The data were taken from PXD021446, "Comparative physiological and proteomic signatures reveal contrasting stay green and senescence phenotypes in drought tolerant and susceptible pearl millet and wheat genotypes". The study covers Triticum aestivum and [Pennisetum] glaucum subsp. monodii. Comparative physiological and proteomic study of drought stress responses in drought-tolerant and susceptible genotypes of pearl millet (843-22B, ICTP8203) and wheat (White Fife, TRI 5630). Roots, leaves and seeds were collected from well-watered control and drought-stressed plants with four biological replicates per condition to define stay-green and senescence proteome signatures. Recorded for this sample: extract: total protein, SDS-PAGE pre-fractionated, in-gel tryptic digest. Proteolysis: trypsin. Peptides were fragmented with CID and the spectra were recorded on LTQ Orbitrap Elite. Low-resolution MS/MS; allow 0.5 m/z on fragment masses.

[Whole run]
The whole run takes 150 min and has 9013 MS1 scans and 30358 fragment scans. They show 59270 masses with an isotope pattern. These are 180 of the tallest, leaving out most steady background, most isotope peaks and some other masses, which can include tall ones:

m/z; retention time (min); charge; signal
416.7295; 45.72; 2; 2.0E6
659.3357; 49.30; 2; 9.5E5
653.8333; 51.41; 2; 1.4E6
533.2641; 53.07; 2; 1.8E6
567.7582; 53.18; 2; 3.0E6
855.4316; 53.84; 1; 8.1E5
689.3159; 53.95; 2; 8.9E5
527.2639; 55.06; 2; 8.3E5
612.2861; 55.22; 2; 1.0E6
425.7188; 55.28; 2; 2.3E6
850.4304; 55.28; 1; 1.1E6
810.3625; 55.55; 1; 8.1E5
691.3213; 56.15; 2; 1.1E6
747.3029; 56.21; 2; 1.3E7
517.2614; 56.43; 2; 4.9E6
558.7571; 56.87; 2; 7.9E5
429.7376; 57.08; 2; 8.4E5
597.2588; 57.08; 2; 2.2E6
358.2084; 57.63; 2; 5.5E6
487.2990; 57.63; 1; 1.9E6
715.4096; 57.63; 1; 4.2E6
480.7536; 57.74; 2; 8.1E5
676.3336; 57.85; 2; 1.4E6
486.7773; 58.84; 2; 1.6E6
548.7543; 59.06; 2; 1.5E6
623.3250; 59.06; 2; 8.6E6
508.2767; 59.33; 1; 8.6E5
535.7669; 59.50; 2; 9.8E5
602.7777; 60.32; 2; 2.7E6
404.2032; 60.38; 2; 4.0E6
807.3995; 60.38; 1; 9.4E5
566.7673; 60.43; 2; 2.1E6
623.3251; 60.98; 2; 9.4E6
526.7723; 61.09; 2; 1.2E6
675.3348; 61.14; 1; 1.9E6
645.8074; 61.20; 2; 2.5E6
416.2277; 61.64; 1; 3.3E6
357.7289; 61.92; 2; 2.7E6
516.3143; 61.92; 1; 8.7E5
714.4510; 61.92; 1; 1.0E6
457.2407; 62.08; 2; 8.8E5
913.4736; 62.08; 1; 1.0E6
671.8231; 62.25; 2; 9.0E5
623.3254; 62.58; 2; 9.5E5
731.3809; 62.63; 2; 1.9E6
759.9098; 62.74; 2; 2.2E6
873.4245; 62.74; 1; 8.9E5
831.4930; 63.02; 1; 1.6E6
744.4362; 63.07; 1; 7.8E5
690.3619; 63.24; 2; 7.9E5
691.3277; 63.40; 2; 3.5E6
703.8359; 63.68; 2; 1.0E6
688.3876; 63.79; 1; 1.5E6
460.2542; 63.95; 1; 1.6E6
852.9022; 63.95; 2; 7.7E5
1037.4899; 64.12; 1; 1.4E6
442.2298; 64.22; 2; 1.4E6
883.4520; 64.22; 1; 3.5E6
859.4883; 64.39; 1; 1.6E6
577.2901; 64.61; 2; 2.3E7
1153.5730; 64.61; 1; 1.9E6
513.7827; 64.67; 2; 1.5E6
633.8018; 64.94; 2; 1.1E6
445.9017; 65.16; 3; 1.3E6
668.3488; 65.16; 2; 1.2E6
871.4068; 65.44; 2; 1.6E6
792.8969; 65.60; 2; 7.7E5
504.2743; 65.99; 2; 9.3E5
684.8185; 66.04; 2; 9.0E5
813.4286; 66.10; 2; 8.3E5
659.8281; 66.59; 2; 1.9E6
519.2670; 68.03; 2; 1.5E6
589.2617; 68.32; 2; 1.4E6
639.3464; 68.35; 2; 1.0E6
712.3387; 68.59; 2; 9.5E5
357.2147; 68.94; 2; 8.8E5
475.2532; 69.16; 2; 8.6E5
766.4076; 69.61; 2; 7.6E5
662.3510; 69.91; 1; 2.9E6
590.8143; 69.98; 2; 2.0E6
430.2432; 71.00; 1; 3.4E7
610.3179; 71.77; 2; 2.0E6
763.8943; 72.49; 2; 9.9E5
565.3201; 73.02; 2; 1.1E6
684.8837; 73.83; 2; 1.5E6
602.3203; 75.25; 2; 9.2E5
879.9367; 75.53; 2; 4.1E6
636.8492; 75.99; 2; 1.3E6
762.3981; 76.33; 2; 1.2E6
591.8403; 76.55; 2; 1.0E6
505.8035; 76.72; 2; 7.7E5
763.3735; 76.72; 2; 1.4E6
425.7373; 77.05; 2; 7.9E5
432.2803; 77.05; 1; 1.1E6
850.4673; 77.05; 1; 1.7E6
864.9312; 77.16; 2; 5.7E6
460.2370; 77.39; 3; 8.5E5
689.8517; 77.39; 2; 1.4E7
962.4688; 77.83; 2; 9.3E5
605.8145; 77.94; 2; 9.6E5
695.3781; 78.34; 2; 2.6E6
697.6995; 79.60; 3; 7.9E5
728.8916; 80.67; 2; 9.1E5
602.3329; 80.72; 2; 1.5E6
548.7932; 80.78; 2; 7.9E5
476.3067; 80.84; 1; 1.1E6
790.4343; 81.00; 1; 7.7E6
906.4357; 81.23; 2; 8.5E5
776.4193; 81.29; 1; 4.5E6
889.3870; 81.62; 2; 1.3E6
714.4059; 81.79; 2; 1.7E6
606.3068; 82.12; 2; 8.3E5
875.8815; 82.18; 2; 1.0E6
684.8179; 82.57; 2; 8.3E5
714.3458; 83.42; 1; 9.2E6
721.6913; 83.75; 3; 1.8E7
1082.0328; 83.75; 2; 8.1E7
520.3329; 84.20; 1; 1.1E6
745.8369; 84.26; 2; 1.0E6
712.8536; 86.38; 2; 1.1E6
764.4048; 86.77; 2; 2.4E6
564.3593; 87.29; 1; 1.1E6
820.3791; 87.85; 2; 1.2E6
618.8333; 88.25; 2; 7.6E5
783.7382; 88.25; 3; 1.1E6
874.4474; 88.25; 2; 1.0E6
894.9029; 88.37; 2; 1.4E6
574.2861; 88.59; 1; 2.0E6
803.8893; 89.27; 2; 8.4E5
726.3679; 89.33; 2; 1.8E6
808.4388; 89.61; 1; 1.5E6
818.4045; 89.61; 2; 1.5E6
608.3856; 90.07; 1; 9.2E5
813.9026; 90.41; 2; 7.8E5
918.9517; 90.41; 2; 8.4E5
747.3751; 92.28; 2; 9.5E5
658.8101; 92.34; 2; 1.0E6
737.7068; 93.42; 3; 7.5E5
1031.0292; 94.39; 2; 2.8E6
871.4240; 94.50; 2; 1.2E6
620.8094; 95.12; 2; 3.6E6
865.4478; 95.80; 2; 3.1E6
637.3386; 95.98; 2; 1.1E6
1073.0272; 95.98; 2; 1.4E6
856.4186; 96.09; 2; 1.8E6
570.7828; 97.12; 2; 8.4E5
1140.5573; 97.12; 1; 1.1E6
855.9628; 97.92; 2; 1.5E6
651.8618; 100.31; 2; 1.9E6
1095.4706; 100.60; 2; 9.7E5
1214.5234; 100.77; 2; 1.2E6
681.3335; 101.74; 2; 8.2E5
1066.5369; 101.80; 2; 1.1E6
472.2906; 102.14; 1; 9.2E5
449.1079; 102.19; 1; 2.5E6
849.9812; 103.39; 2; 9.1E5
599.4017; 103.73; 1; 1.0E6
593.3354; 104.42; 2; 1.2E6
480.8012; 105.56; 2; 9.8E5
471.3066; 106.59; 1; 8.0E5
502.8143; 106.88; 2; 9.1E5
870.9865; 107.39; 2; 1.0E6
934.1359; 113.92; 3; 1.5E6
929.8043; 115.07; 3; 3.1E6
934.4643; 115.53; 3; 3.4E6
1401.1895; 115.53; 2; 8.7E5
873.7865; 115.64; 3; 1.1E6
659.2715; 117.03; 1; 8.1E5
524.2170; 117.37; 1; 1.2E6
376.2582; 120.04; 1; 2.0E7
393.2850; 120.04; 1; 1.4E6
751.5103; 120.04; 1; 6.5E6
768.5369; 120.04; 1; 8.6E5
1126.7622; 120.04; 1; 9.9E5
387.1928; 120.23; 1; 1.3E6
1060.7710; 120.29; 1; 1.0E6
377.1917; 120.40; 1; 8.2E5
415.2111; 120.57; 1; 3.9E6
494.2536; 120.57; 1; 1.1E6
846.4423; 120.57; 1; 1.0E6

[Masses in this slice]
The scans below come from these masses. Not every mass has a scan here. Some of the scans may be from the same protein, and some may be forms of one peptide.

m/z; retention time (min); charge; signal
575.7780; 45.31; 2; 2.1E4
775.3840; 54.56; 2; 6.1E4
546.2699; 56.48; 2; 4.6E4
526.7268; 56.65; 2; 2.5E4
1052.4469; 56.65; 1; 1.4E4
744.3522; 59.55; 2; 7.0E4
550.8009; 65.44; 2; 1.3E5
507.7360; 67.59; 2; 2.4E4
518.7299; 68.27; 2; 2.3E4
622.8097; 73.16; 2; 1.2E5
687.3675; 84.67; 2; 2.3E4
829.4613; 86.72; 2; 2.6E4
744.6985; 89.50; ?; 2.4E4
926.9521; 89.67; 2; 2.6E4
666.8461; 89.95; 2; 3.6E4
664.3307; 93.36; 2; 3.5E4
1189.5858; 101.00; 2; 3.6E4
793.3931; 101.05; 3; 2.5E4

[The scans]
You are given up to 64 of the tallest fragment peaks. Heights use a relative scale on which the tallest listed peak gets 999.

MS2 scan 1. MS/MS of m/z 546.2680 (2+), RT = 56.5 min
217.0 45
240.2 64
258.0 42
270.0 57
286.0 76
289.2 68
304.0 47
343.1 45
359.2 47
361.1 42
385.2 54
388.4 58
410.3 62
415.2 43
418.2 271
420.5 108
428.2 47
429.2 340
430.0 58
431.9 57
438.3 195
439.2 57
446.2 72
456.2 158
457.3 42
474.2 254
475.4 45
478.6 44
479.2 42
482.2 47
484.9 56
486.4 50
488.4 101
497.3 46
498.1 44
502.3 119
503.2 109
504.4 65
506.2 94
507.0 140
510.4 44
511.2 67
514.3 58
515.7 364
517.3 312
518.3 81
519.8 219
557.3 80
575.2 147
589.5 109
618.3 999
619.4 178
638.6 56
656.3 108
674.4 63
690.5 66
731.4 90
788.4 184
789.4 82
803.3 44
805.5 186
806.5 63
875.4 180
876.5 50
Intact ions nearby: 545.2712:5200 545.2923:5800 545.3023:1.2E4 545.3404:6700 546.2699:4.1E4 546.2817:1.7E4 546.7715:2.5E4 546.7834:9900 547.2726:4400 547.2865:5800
Plausible peptides:
#1 DTSGLTVENR - confident
Peaks accounted for:
y2+	289.2
b3+	304.0
b4-H2O+	343.1
b4+	361.1
y3+	418.2
y8-H2O++	429.2
y8++	438.3
a5+	446.2
b5-H2O+	456.2
b5-H2O+ 13C	457.3
b5+	474.2
b5+ 13C	475.4
y4+	517.3
y4+ 13C	518.3
b6-H2O+	557.3
b6+	575.2
y5+	618.3
y5+ 13C	619.4
b7-H2O+	656.3
b7+	674.4
y6+	731.4
y7+	788.4
y7+ 13C	789.4
y8+	875.4
y8+ 13C	876.5

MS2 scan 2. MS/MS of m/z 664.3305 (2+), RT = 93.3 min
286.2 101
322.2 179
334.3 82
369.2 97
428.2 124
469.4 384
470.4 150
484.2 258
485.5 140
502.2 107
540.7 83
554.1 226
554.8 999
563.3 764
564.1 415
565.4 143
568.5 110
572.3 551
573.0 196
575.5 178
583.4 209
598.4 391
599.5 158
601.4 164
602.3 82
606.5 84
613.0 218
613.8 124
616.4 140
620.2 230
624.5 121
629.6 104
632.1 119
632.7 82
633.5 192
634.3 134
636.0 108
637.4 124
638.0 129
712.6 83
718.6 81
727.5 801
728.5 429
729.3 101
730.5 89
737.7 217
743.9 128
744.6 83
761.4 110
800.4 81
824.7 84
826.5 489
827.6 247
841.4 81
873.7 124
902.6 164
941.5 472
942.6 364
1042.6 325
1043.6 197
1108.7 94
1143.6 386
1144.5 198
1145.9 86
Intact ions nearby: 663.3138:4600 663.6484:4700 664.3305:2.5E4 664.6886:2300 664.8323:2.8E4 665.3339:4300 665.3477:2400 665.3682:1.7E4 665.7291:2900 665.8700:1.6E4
Plausible peptides:
#1 ALTTDVEEFFR - confident
Peaks accounted for:
b3+	286.2
y2+	322.2
y3+	469.4
y3+ 13C	470.4
y9++	572.3
b6-H2O+	583.4
y4+	598.4
y4+ 13C	599.5
b6+	601.4
b6+ 13C	602.3
y5+	727.5
y5+ 13C	728.5
y6+	826.5
y6+ 13C	827.6
y7+	941.5
y7+ 13C	942.6
y8+	1042.6
y8+ 13C	1043.6
y9+	1143.6
y9+ 13C	1144.5

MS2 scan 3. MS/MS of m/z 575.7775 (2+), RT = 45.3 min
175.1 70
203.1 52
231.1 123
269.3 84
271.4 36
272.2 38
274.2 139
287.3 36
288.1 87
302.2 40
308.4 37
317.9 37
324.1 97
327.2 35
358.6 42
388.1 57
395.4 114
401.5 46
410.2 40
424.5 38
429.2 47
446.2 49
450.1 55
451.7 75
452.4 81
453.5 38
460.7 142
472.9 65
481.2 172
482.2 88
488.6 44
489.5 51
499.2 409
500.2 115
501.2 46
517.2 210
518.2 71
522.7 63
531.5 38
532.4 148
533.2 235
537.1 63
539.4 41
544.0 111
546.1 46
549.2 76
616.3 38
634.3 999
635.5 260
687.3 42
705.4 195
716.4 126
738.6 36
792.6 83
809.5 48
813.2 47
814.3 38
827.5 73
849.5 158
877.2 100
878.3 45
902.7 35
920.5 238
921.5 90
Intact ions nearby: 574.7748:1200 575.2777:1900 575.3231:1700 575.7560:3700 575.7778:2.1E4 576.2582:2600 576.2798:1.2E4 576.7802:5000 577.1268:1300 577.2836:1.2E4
Plausible peptides:
#1 TEAGSAPAAAPAH - confident
Peaks accounted for:
a2+	203.1
b2+	231.1
y6++	269.3
a3+	274.2
b3+	302.2
y3+	324.1
y4+	395.4
b5+	446.2
y11++	460.7
b6-H2O+	499.2
b6-H2O+ 13C	500.2
b6+	517.2
b6+ 13C	518.2
y7-H2O+	616.3
y7+	634.3
y7+ 13C	635.5
y8-H2O+	687.3
y8+	705.4
y9+	792.6
b10-H2O+	809.5
b10+	827.5
y10+	849.5
y11+	920.5
y11+ 13C	921.5

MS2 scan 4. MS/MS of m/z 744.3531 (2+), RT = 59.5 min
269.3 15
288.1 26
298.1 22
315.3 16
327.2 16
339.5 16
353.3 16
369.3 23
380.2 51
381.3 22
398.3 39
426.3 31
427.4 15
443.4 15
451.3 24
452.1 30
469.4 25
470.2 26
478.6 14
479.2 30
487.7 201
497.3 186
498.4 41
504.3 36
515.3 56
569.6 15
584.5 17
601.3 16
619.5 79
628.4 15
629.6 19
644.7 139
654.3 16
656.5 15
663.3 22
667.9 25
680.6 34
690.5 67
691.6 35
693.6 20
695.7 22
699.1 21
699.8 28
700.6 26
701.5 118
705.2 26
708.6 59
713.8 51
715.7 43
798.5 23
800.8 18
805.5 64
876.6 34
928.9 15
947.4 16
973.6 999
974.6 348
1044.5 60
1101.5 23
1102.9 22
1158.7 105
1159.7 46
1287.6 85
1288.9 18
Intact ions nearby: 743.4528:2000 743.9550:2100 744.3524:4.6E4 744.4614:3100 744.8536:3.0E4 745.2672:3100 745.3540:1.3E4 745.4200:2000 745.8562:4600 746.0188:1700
Plausible peptides:
#1 TVEGGAPADADSELR - confident
Peaks accounted for:
b4-H2O+	369.3
b5-H2O+	426.3
y9++	487.7
b6-H2O+	497.3
b6-H2O+ 13C	498.4
y4+	504.3
b6+	515.3
y5+	619.5
y13++	644.7
y6+	690.5
y6+ 13C	691.6
b9+	798.5
y7+	805.5
y8+	876.6
y9+	973.6
y9+ 13C	974.6
y10+	1044.5
y11+	1101.5
y12+	1158.7
y12+ 13C	1159.7
y13+	1287.6

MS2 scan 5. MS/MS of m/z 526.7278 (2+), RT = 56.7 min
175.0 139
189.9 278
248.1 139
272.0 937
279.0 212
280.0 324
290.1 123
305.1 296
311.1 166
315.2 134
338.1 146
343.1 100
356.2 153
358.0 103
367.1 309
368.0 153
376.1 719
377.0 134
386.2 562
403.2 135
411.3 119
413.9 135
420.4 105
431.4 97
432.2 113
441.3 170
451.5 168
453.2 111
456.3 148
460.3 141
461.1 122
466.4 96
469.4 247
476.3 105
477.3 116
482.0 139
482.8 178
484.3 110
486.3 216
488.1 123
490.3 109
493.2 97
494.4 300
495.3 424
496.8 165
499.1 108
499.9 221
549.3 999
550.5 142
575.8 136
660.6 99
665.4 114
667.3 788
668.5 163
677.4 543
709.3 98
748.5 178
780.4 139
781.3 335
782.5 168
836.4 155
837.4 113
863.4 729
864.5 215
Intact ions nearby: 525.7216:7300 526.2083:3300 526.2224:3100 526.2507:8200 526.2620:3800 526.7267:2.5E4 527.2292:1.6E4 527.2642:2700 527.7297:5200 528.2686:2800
Plausible peptides:
#1 [Acetyl]-M[Oxidation]DAQYNPR - confident
Peaks accounted for:
y1+	175.0
b1+	189.9
y2+	272.0
b2+	305.1
b3-H2O+	358.0
b3+	376.1
b3+ 13C	377.0
y3+	386.2
y7++	432.2
y4+	549.3
b5+	667.3
y5+	677.4
b6+	781.3
b6+ 13C	782.5
y7+	863.4
y7+ 13C	864.5

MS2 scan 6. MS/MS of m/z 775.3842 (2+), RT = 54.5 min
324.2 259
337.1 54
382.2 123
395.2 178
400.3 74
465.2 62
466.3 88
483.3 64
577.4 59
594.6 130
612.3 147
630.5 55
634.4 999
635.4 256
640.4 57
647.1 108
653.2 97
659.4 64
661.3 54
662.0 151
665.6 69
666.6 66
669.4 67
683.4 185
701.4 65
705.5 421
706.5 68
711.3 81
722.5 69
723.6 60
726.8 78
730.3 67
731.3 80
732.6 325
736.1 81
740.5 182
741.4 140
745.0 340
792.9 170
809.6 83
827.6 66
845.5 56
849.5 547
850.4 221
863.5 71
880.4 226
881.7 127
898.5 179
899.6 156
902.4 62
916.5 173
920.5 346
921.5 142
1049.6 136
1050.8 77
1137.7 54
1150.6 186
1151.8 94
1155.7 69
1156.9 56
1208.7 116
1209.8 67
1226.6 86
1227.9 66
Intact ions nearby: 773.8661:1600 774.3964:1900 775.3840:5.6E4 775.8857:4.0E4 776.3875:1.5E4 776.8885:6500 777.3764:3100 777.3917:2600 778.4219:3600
Compared with scan 3, this peptide measures about 399.21 Da heavier. The peaks in common include scan 3's y3+, y4+, y7+, y8+, y10+ and y11+. Moved by the same mass: scan 3's b2+ to 630.5 (b5+ here), b3+ to 701.4 (b6+ here), b5+ to 845.5 (b8+ here), b6+ to 916.5 (b9+ here), b10+ to 1226.6 (b13+ here).
Plausible peptides:
#1 EVK[Carbamyl]TEAGSAPAAAPAH - probable
Peaks accounted for:
y3+	324.2
y4+	395.2
b3+	400.3
y5+	466.3
b4-H2O+	483.3
b5+	630.5
y7+	634.4
y7+ 13C	635.4
b6-H2O+	683.4
b6+	701.4
y8+	705.5
y8+ 13C	706.5
b7-H2O+	740.5
b8-H2O+	827.6
b8+	845.5
y10+	849.5
y10+ 13C	850.4
b9-H2O+	898.5
y11-H2O+	902.4
b9+	916.5
y11+	920.5
y11+ 13C	921.5
y12+	1049.6
y12+ 13C	1050.8
b12-H2O+	1137.7
y13+	1150.6
y13+ 13C	1151.8
b12+	1155.7
b13-H2O+	1208.7
b13+	1226.6

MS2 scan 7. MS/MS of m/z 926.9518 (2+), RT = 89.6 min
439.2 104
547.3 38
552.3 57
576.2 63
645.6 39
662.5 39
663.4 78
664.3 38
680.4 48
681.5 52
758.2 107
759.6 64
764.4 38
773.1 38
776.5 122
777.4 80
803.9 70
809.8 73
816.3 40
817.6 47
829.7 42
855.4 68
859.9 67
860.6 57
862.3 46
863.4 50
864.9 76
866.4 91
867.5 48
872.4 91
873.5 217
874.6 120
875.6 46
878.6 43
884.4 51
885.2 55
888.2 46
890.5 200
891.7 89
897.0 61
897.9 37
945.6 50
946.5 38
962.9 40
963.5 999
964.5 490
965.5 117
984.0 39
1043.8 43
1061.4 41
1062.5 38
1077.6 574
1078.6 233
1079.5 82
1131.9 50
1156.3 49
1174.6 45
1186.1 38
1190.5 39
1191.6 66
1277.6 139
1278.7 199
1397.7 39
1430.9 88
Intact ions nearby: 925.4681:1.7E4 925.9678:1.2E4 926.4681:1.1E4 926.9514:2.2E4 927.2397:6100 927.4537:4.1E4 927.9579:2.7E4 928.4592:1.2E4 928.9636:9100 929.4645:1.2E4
Plausible peptides:
#1 ALDFESLNPGEQIYEK - confident
Peaks accounted for:
y3+	439.2
y4+	552.3
b5+	576.2
y5-H2O+	662.5
y5+	680.4
b7-H2O+	758.2
b7+	776.5
y7+	866.4
y7+ 13C	867.5
b8-H2O+	872.4
b8-NH3+	873.5
b8-NH3+ 13C	874.6
b8+	890.5
y8-H2O+	945.6
y8+	963.5
y8+ 13C	964.5
y9+	1077.6
y9+ 13C	1078.6
y10+	1190.5
y11+	1277.6
b13-NH3+	1397.7

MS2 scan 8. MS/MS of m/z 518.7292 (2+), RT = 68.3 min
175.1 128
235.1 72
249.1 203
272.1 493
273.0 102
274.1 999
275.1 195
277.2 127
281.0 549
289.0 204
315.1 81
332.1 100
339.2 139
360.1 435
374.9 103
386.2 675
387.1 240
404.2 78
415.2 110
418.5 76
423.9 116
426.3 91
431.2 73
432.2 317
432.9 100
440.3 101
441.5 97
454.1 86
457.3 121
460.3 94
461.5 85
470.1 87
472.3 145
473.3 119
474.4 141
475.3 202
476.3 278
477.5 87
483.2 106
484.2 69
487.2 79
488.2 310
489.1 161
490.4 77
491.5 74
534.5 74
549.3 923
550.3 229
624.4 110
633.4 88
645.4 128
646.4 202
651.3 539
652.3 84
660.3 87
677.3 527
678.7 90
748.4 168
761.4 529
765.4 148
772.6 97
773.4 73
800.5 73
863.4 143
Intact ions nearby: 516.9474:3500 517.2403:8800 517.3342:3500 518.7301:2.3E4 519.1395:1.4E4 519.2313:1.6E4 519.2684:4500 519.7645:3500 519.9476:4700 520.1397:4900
Against scan 5, this peptide measures about 16.00 Da lighter. The peaks in common include scan 5's y1+, y2+, y3+, y4+, y5+, y7+ and y7++. Moved by the same mass: that scan's b2+ to 289.0, b3+ to 360.1, b5+ to 651.3, b6+ to 765.4.
Plausible peptides:
#1 [Acetyl]-MDAQYNPR - confident
Peaks accounted for:
y1+	175.1
y2+	272.1
b2+	289.0
a3+	332.1
y5++	339.2
b3+	360.1
y6++	374.9
y3+	386.2
y3+ 13C	387.1
y7++	432.2
b4-H2O+	470.1
b4+	488.2
y4+	549.3
y4+ 13C	550.3
b5+	651.3
b5+ 13C	652.3
y5-NH3+	660.3
y5+	677.3
y6+	748.4
b6+	765.4
y7+	863.4

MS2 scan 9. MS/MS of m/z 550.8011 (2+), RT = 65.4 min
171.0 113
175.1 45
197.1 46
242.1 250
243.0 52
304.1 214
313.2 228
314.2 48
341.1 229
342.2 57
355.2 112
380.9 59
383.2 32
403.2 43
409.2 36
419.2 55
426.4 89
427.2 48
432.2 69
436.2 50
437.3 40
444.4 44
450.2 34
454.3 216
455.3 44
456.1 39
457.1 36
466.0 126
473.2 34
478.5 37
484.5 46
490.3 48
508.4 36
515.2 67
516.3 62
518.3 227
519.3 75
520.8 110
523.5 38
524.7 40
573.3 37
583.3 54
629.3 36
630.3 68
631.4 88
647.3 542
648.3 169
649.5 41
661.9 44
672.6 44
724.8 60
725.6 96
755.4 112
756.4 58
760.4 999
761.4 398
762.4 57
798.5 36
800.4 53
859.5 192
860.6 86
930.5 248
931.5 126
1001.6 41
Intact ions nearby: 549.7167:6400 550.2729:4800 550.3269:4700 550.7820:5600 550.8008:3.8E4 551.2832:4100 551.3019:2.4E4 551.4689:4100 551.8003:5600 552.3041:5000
Plausible peptides:
#1 VAAVIEDVER - confident
Peaks accounted for:
b2+	171.0
y1+	175.1
b3+	242.1
y2+	304.1
a4+	313.2
b4+	341.1
y3+	403.2
a5+	426.4
b5+	454.3
b5+ 13C	455.3
y8++	466.0
y4+	518.3
y4+ 13C	519.3
b6+	583.3
y5-H2O+	629.3
y5-NH3+	630.3
y5+	647.3
y5+ 13C	648.3
y6+	760.4
y6+ 13C	761.4
y7+	859.5
y7+ 13C	860.6
y8+	930.5
y8+ 13C	931.5
y9+	1001.6

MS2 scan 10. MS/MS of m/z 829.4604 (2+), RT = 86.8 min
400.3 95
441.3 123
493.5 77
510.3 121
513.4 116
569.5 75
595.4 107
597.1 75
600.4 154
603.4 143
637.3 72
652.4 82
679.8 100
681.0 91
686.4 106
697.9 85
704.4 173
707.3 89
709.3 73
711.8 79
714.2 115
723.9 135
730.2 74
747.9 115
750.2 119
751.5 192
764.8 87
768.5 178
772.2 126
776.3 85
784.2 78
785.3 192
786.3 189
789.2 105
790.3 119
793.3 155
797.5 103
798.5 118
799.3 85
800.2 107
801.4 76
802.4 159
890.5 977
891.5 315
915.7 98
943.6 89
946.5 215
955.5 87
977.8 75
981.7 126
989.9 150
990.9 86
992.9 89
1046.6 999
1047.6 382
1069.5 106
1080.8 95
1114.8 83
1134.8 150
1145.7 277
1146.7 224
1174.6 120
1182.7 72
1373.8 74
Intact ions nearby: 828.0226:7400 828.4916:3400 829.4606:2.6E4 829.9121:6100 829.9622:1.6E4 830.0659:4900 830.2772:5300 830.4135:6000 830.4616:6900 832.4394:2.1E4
Plausible peptides:
#1 LK[Carbamyl]DIVGVADTSLEVR - likely
#2 [Carbamyl]-LKDIVGVADTSLEVR - unlikely
Too few site-determining ions to place the modification firmly.
Peaks accounted for, assuming the first:
b3+	400.3
b4+	513.4
b5-NH3+	595.4
y5+	603.4
b6-NH3+	652.4
y6-H2O+	686.4
y6+	704.4
b7-NH3+	751.5
b7+	768.5
y7-NH3+	802.4
y8+	890.5
y8+ 13C	891.5
y10+	1046.6
y10+ 13C	1047.6
y11+	1145.7
y11+ 13C	1146.7
y13+	1373.8

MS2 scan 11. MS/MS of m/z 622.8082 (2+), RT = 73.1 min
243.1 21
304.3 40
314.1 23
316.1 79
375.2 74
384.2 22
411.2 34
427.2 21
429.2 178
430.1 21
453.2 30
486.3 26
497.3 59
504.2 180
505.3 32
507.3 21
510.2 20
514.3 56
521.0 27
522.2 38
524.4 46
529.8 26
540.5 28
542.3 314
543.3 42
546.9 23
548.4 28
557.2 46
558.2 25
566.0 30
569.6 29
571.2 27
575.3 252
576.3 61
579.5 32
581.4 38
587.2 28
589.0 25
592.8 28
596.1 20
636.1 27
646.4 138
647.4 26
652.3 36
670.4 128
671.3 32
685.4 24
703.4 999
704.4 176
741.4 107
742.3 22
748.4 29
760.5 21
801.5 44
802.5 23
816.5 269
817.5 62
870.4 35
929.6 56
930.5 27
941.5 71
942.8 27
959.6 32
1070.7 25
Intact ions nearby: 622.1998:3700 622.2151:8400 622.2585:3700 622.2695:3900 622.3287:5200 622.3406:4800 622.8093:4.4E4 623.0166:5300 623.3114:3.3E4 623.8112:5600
Plausible peptides:
#1 DAELLGAAEAER - confident
Peaks accounted for:
y2+	304.3
b3+	316.1
y3+	375.2
b4-H2O+	411.2
b4+	429.2
b4+ 13C	430.1
y4-H2O+	486.3
y4+	504.2
y4+ 13C	505.3
a5+	514.3
b5-H2O+	524.4
b5+	542.3
b5+ 13C	543.3
y5+	575.3
y5+ 13C	576.3
b6-H2O+	581.4
y6+	646.4
y6+ 13C	647.4
b7-H2O+	652.3
b7+	670.4
b7+ 13C	671.3
y7-H2O+	685.4
y7+	703.4
y7+ 13C	704.4
b8+	741.4
b8+ 13C	742.3
y8+	816.5
y8+ 13C	817.5
b9+	870.4
y9+	929.6
y9+ 13C	930.5
b10+	941.5

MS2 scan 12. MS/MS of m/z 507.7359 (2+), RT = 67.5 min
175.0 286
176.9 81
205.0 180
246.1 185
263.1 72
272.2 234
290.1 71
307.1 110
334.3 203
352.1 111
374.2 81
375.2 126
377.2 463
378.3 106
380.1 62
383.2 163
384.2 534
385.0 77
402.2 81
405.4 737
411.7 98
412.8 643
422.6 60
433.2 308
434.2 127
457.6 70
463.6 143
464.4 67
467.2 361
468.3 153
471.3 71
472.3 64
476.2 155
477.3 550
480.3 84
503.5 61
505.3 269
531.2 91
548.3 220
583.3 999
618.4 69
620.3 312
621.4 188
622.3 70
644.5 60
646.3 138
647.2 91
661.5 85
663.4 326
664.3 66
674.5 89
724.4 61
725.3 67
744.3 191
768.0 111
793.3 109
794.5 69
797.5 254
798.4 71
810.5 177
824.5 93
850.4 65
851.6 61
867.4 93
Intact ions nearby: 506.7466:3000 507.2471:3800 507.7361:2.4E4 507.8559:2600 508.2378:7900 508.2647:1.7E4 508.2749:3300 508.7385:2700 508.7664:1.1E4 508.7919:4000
Plausible peptides:
#1 FGFDK[Carbamyl]SDR - probable
Peaks accounted for:
y1+	175.0
b2+	205.0
y2-H2O+	272.2
y2+	290.1
b3-H2O+	334.3
b3+	352.1
y3+	377.2
y3+ 13C	378.3
b4+	467.2
b4+ 13C	468.3
y4+	548.3
b5-H2O+	620.3
y5-NH3+	646.3
y5+	663.4
y5+ 13C	664.3
b6+	725.3
y6+	810.5
y7-NH3+	850.4
y7+	867.4

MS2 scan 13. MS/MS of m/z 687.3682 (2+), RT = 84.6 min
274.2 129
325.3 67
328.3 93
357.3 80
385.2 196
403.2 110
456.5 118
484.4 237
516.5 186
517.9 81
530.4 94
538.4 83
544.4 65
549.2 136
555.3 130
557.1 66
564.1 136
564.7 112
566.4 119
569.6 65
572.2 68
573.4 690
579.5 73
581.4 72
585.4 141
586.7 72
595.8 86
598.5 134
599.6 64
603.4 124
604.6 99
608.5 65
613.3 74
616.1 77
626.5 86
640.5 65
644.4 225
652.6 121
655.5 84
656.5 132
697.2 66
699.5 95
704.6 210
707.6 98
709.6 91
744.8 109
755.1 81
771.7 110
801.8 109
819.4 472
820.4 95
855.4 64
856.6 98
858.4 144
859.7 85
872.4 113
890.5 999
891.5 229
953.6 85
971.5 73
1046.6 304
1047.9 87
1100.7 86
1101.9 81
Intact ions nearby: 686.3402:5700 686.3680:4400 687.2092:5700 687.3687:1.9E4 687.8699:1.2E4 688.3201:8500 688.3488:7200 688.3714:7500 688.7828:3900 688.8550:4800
Plausible peptides:
#1 DIVGVADTSLEVR - confident
Peaks accounted for:
y2+	274.2
b3+	328.3
a4+	357.3
b4+	385.2
y3+	403.2
a5+	456.5
b5+	484.4
y4+	516.5
b6+	555.3
y11++	573.4
y5-H2O+	585.4
y5+	603.4
y6+	704.6
y7+	819.4
y7+ 13C	820.4
b9+	858.4
y8+	890.5
y8+ 13C	891.5
b10-H2O+	953.6
y10+	1046.6
b11+	1100.7

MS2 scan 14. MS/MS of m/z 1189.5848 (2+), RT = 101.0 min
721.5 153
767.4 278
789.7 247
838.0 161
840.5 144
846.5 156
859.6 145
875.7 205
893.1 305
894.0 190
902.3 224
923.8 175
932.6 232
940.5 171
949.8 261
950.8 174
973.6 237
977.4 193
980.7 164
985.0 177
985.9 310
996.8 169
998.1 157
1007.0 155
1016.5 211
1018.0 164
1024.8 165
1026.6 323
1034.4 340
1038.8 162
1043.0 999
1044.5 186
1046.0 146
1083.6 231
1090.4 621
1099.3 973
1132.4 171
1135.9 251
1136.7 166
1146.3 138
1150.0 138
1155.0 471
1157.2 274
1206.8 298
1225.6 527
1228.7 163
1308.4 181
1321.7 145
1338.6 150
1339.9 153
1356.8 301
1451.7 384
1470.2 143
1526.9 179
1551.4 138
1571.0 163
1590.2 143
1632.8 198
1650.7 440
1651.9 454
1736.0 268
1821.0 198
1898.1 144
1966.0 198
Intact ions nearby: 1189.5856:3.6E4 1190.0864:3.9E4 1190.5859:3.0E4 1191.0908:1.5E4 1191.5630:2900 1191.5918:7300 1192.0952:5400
Plausible peptides:
#1 LANDGSGIGAALLAASHSQYADIY - confident
Peaks accounted for:
b9-H2O+	767.4
y7+	859.6
b20++	949.8
y9+	1083.6
b23++	1099.3
b14-H2O+	1206.8
y11+	1225.6
y12-NH3+	1321.7
y12+	1338.6
y13+	1451.7
y16-H2O+	1632.8
y16+	1650.7
y16+ 13C	1651.9
y18+	1821.0
b20+	1898.1

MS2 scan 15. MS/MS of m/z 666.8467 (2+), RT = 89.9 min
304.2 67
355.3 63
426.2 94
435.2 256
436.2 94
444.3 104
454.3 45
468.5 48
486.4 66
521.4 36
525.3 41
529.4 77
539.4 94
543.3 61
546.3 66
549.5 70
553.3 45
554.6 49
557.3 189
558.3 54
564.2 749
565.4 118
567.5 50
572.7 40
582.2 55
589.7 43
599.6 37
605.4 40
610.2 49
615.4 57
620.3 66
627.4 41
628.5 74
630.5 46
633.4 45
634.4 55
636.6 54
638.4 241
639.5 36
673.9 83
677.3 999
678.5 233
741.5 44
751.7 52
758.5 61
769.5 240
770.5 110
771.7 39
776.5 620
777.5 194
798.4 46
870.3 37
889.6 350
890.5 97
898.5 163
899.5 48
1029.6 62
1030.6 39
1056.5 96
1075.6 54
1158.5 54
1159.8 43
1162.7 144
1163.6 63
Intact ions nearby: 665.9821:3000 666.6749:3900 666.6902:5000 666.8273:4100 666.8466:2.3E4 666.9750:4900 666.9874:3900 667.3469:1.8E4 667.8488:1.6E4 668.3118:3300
Plausible peptides:
#1 GISDALVLEMER - confident
Peaks accounted for:
y2+	304.2
b4-H2O+	355.3
b5-H2O+	426.2
y3+	435.2
y3+ 13C	436.2
b5+	444.3
b6-H2O+	539.4
y4-H2O+	546.3
b6+	557.3
b6+ 13C	558.3
y4+	564.2
y4+ 13C	565.4
b7-H2O+ or y11++	638.4
y5+	677.3
y5+ 13C	678.5
a8+	741.5
y6-H2O+	758.5
b8+	769.5
b8+ 13C	770.5
y6+	776.5
y6+ 13C	777.5
y7+	889.6
y7+ 13C	890.5
b9+	898.5
b9+ 13C	899.5
b10+	1029.6
b10+ 13C	1030.6
y9+	1075.6
b11+	1158.5
y10+	1162.7
y10+ 13C	1163.6

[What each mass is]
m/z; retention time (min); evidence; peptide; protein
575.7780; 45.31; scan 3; TEAGSAPAAAPAH; Uncharacterized protein (A0A3B6SNK5)
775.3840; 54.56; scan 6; EVK[Carbamyl]TEAGSAPAAAPAH; Uncharacterized protein (A0A3B6SNK5)
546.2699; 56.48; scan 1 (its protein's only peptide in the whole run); DTSGLTVENR; BZIP domain-containing protein (A0A3B6HXS8) (rests on one peptide)
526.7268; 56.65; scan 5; [Acetyl]-M[Oxidation]DAQYNPR; PHD finger protein ALFIN-LIKE (A0A9R1ERJ7)
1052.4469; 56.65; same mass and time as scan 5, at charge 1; [Acetyl]-M[Oxidation]DAQYNPR; PHD finger protein ALFIN-LIKE (A0A9R1ERJ7)
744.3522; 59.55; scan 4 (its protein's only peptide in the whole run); TVEGGAPADADSELR; Cation/H+ exchanger domain-containing protein (A0A9R1HC49) (rests on one peptide)
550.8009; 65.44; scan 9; VAAVIEDVER; Phosphotransferase (A0A3B5Y4E5)
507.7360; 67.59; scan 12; FGFDK[Carbamyl]SDR; PHD finger protein ALFIN-LIKE (A0A9R1ERJ7)
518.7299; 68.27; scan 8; [Acetyl]-MDAQYNPR; PHD finger protein ALFIN-LIKE (A0A9R1ERJ7)
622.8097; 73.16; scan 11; DAELLGAAEAER; Phosphotransferase (A0A3B5Y4E5)
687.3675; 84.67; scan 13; DIVGVADTSLEVR; Phosphotransferase (A0A3B5Y4E5)
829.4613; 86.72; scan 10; LK[Carbamyl]DIVGVADTSLEVR (site uncertain); Phosphotransferase (A0A3B5Y4E5)
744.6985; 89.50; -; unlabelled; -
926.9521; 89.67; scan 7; ALDFESLNPGEQIYEK; Phosphotransferase (A0A3B5Y4E5)
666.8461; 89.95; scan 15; GISDALVLEMER; Phosphotransferase (A0A3B5Y4E5)
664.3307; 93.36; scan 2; ALTTDVEEFFR; PHD finger protein ALFIN-LIKE (A0A9R1ERJ7)
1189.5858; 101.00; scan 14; LANDGSGIGAALLAASHSQYADIY; Phosphotransferase (A0A3B5Y4E5)
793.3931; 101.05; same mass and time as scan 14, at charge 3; LANDGSGIGAALLAASHSQYADIY; Phosphotransferase (A0A3B5Y4E5)

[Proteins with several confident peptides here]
- Scans 2, 5, 8 and 12: 3 peptides of PHD finger protein ALFIN-LIKE (CAMPLR22A2D_LOCUS1618, A0A9R1ERJ7, Triticum aestivum). These scans cover residues 1-8, 27-37 and 111-118 of its 273 residues.
- Scans 3 and 6: 2 peptides of Uncharacterized protein (LOC123157446, A0A3B6SNK5, Triticum aestivum). These scans cover residues 83-98 of its 98 residues.
- Scans 7, 9, 10, 11, 13, 14 and 15: 7 peptides of Phosphotransferase (A0A3B5Y4E5, Triticum aestivum). These scans cover residues 31-42, 46-55, 66-77, 310-325, 387-401 and 484-507 of its 507 residues.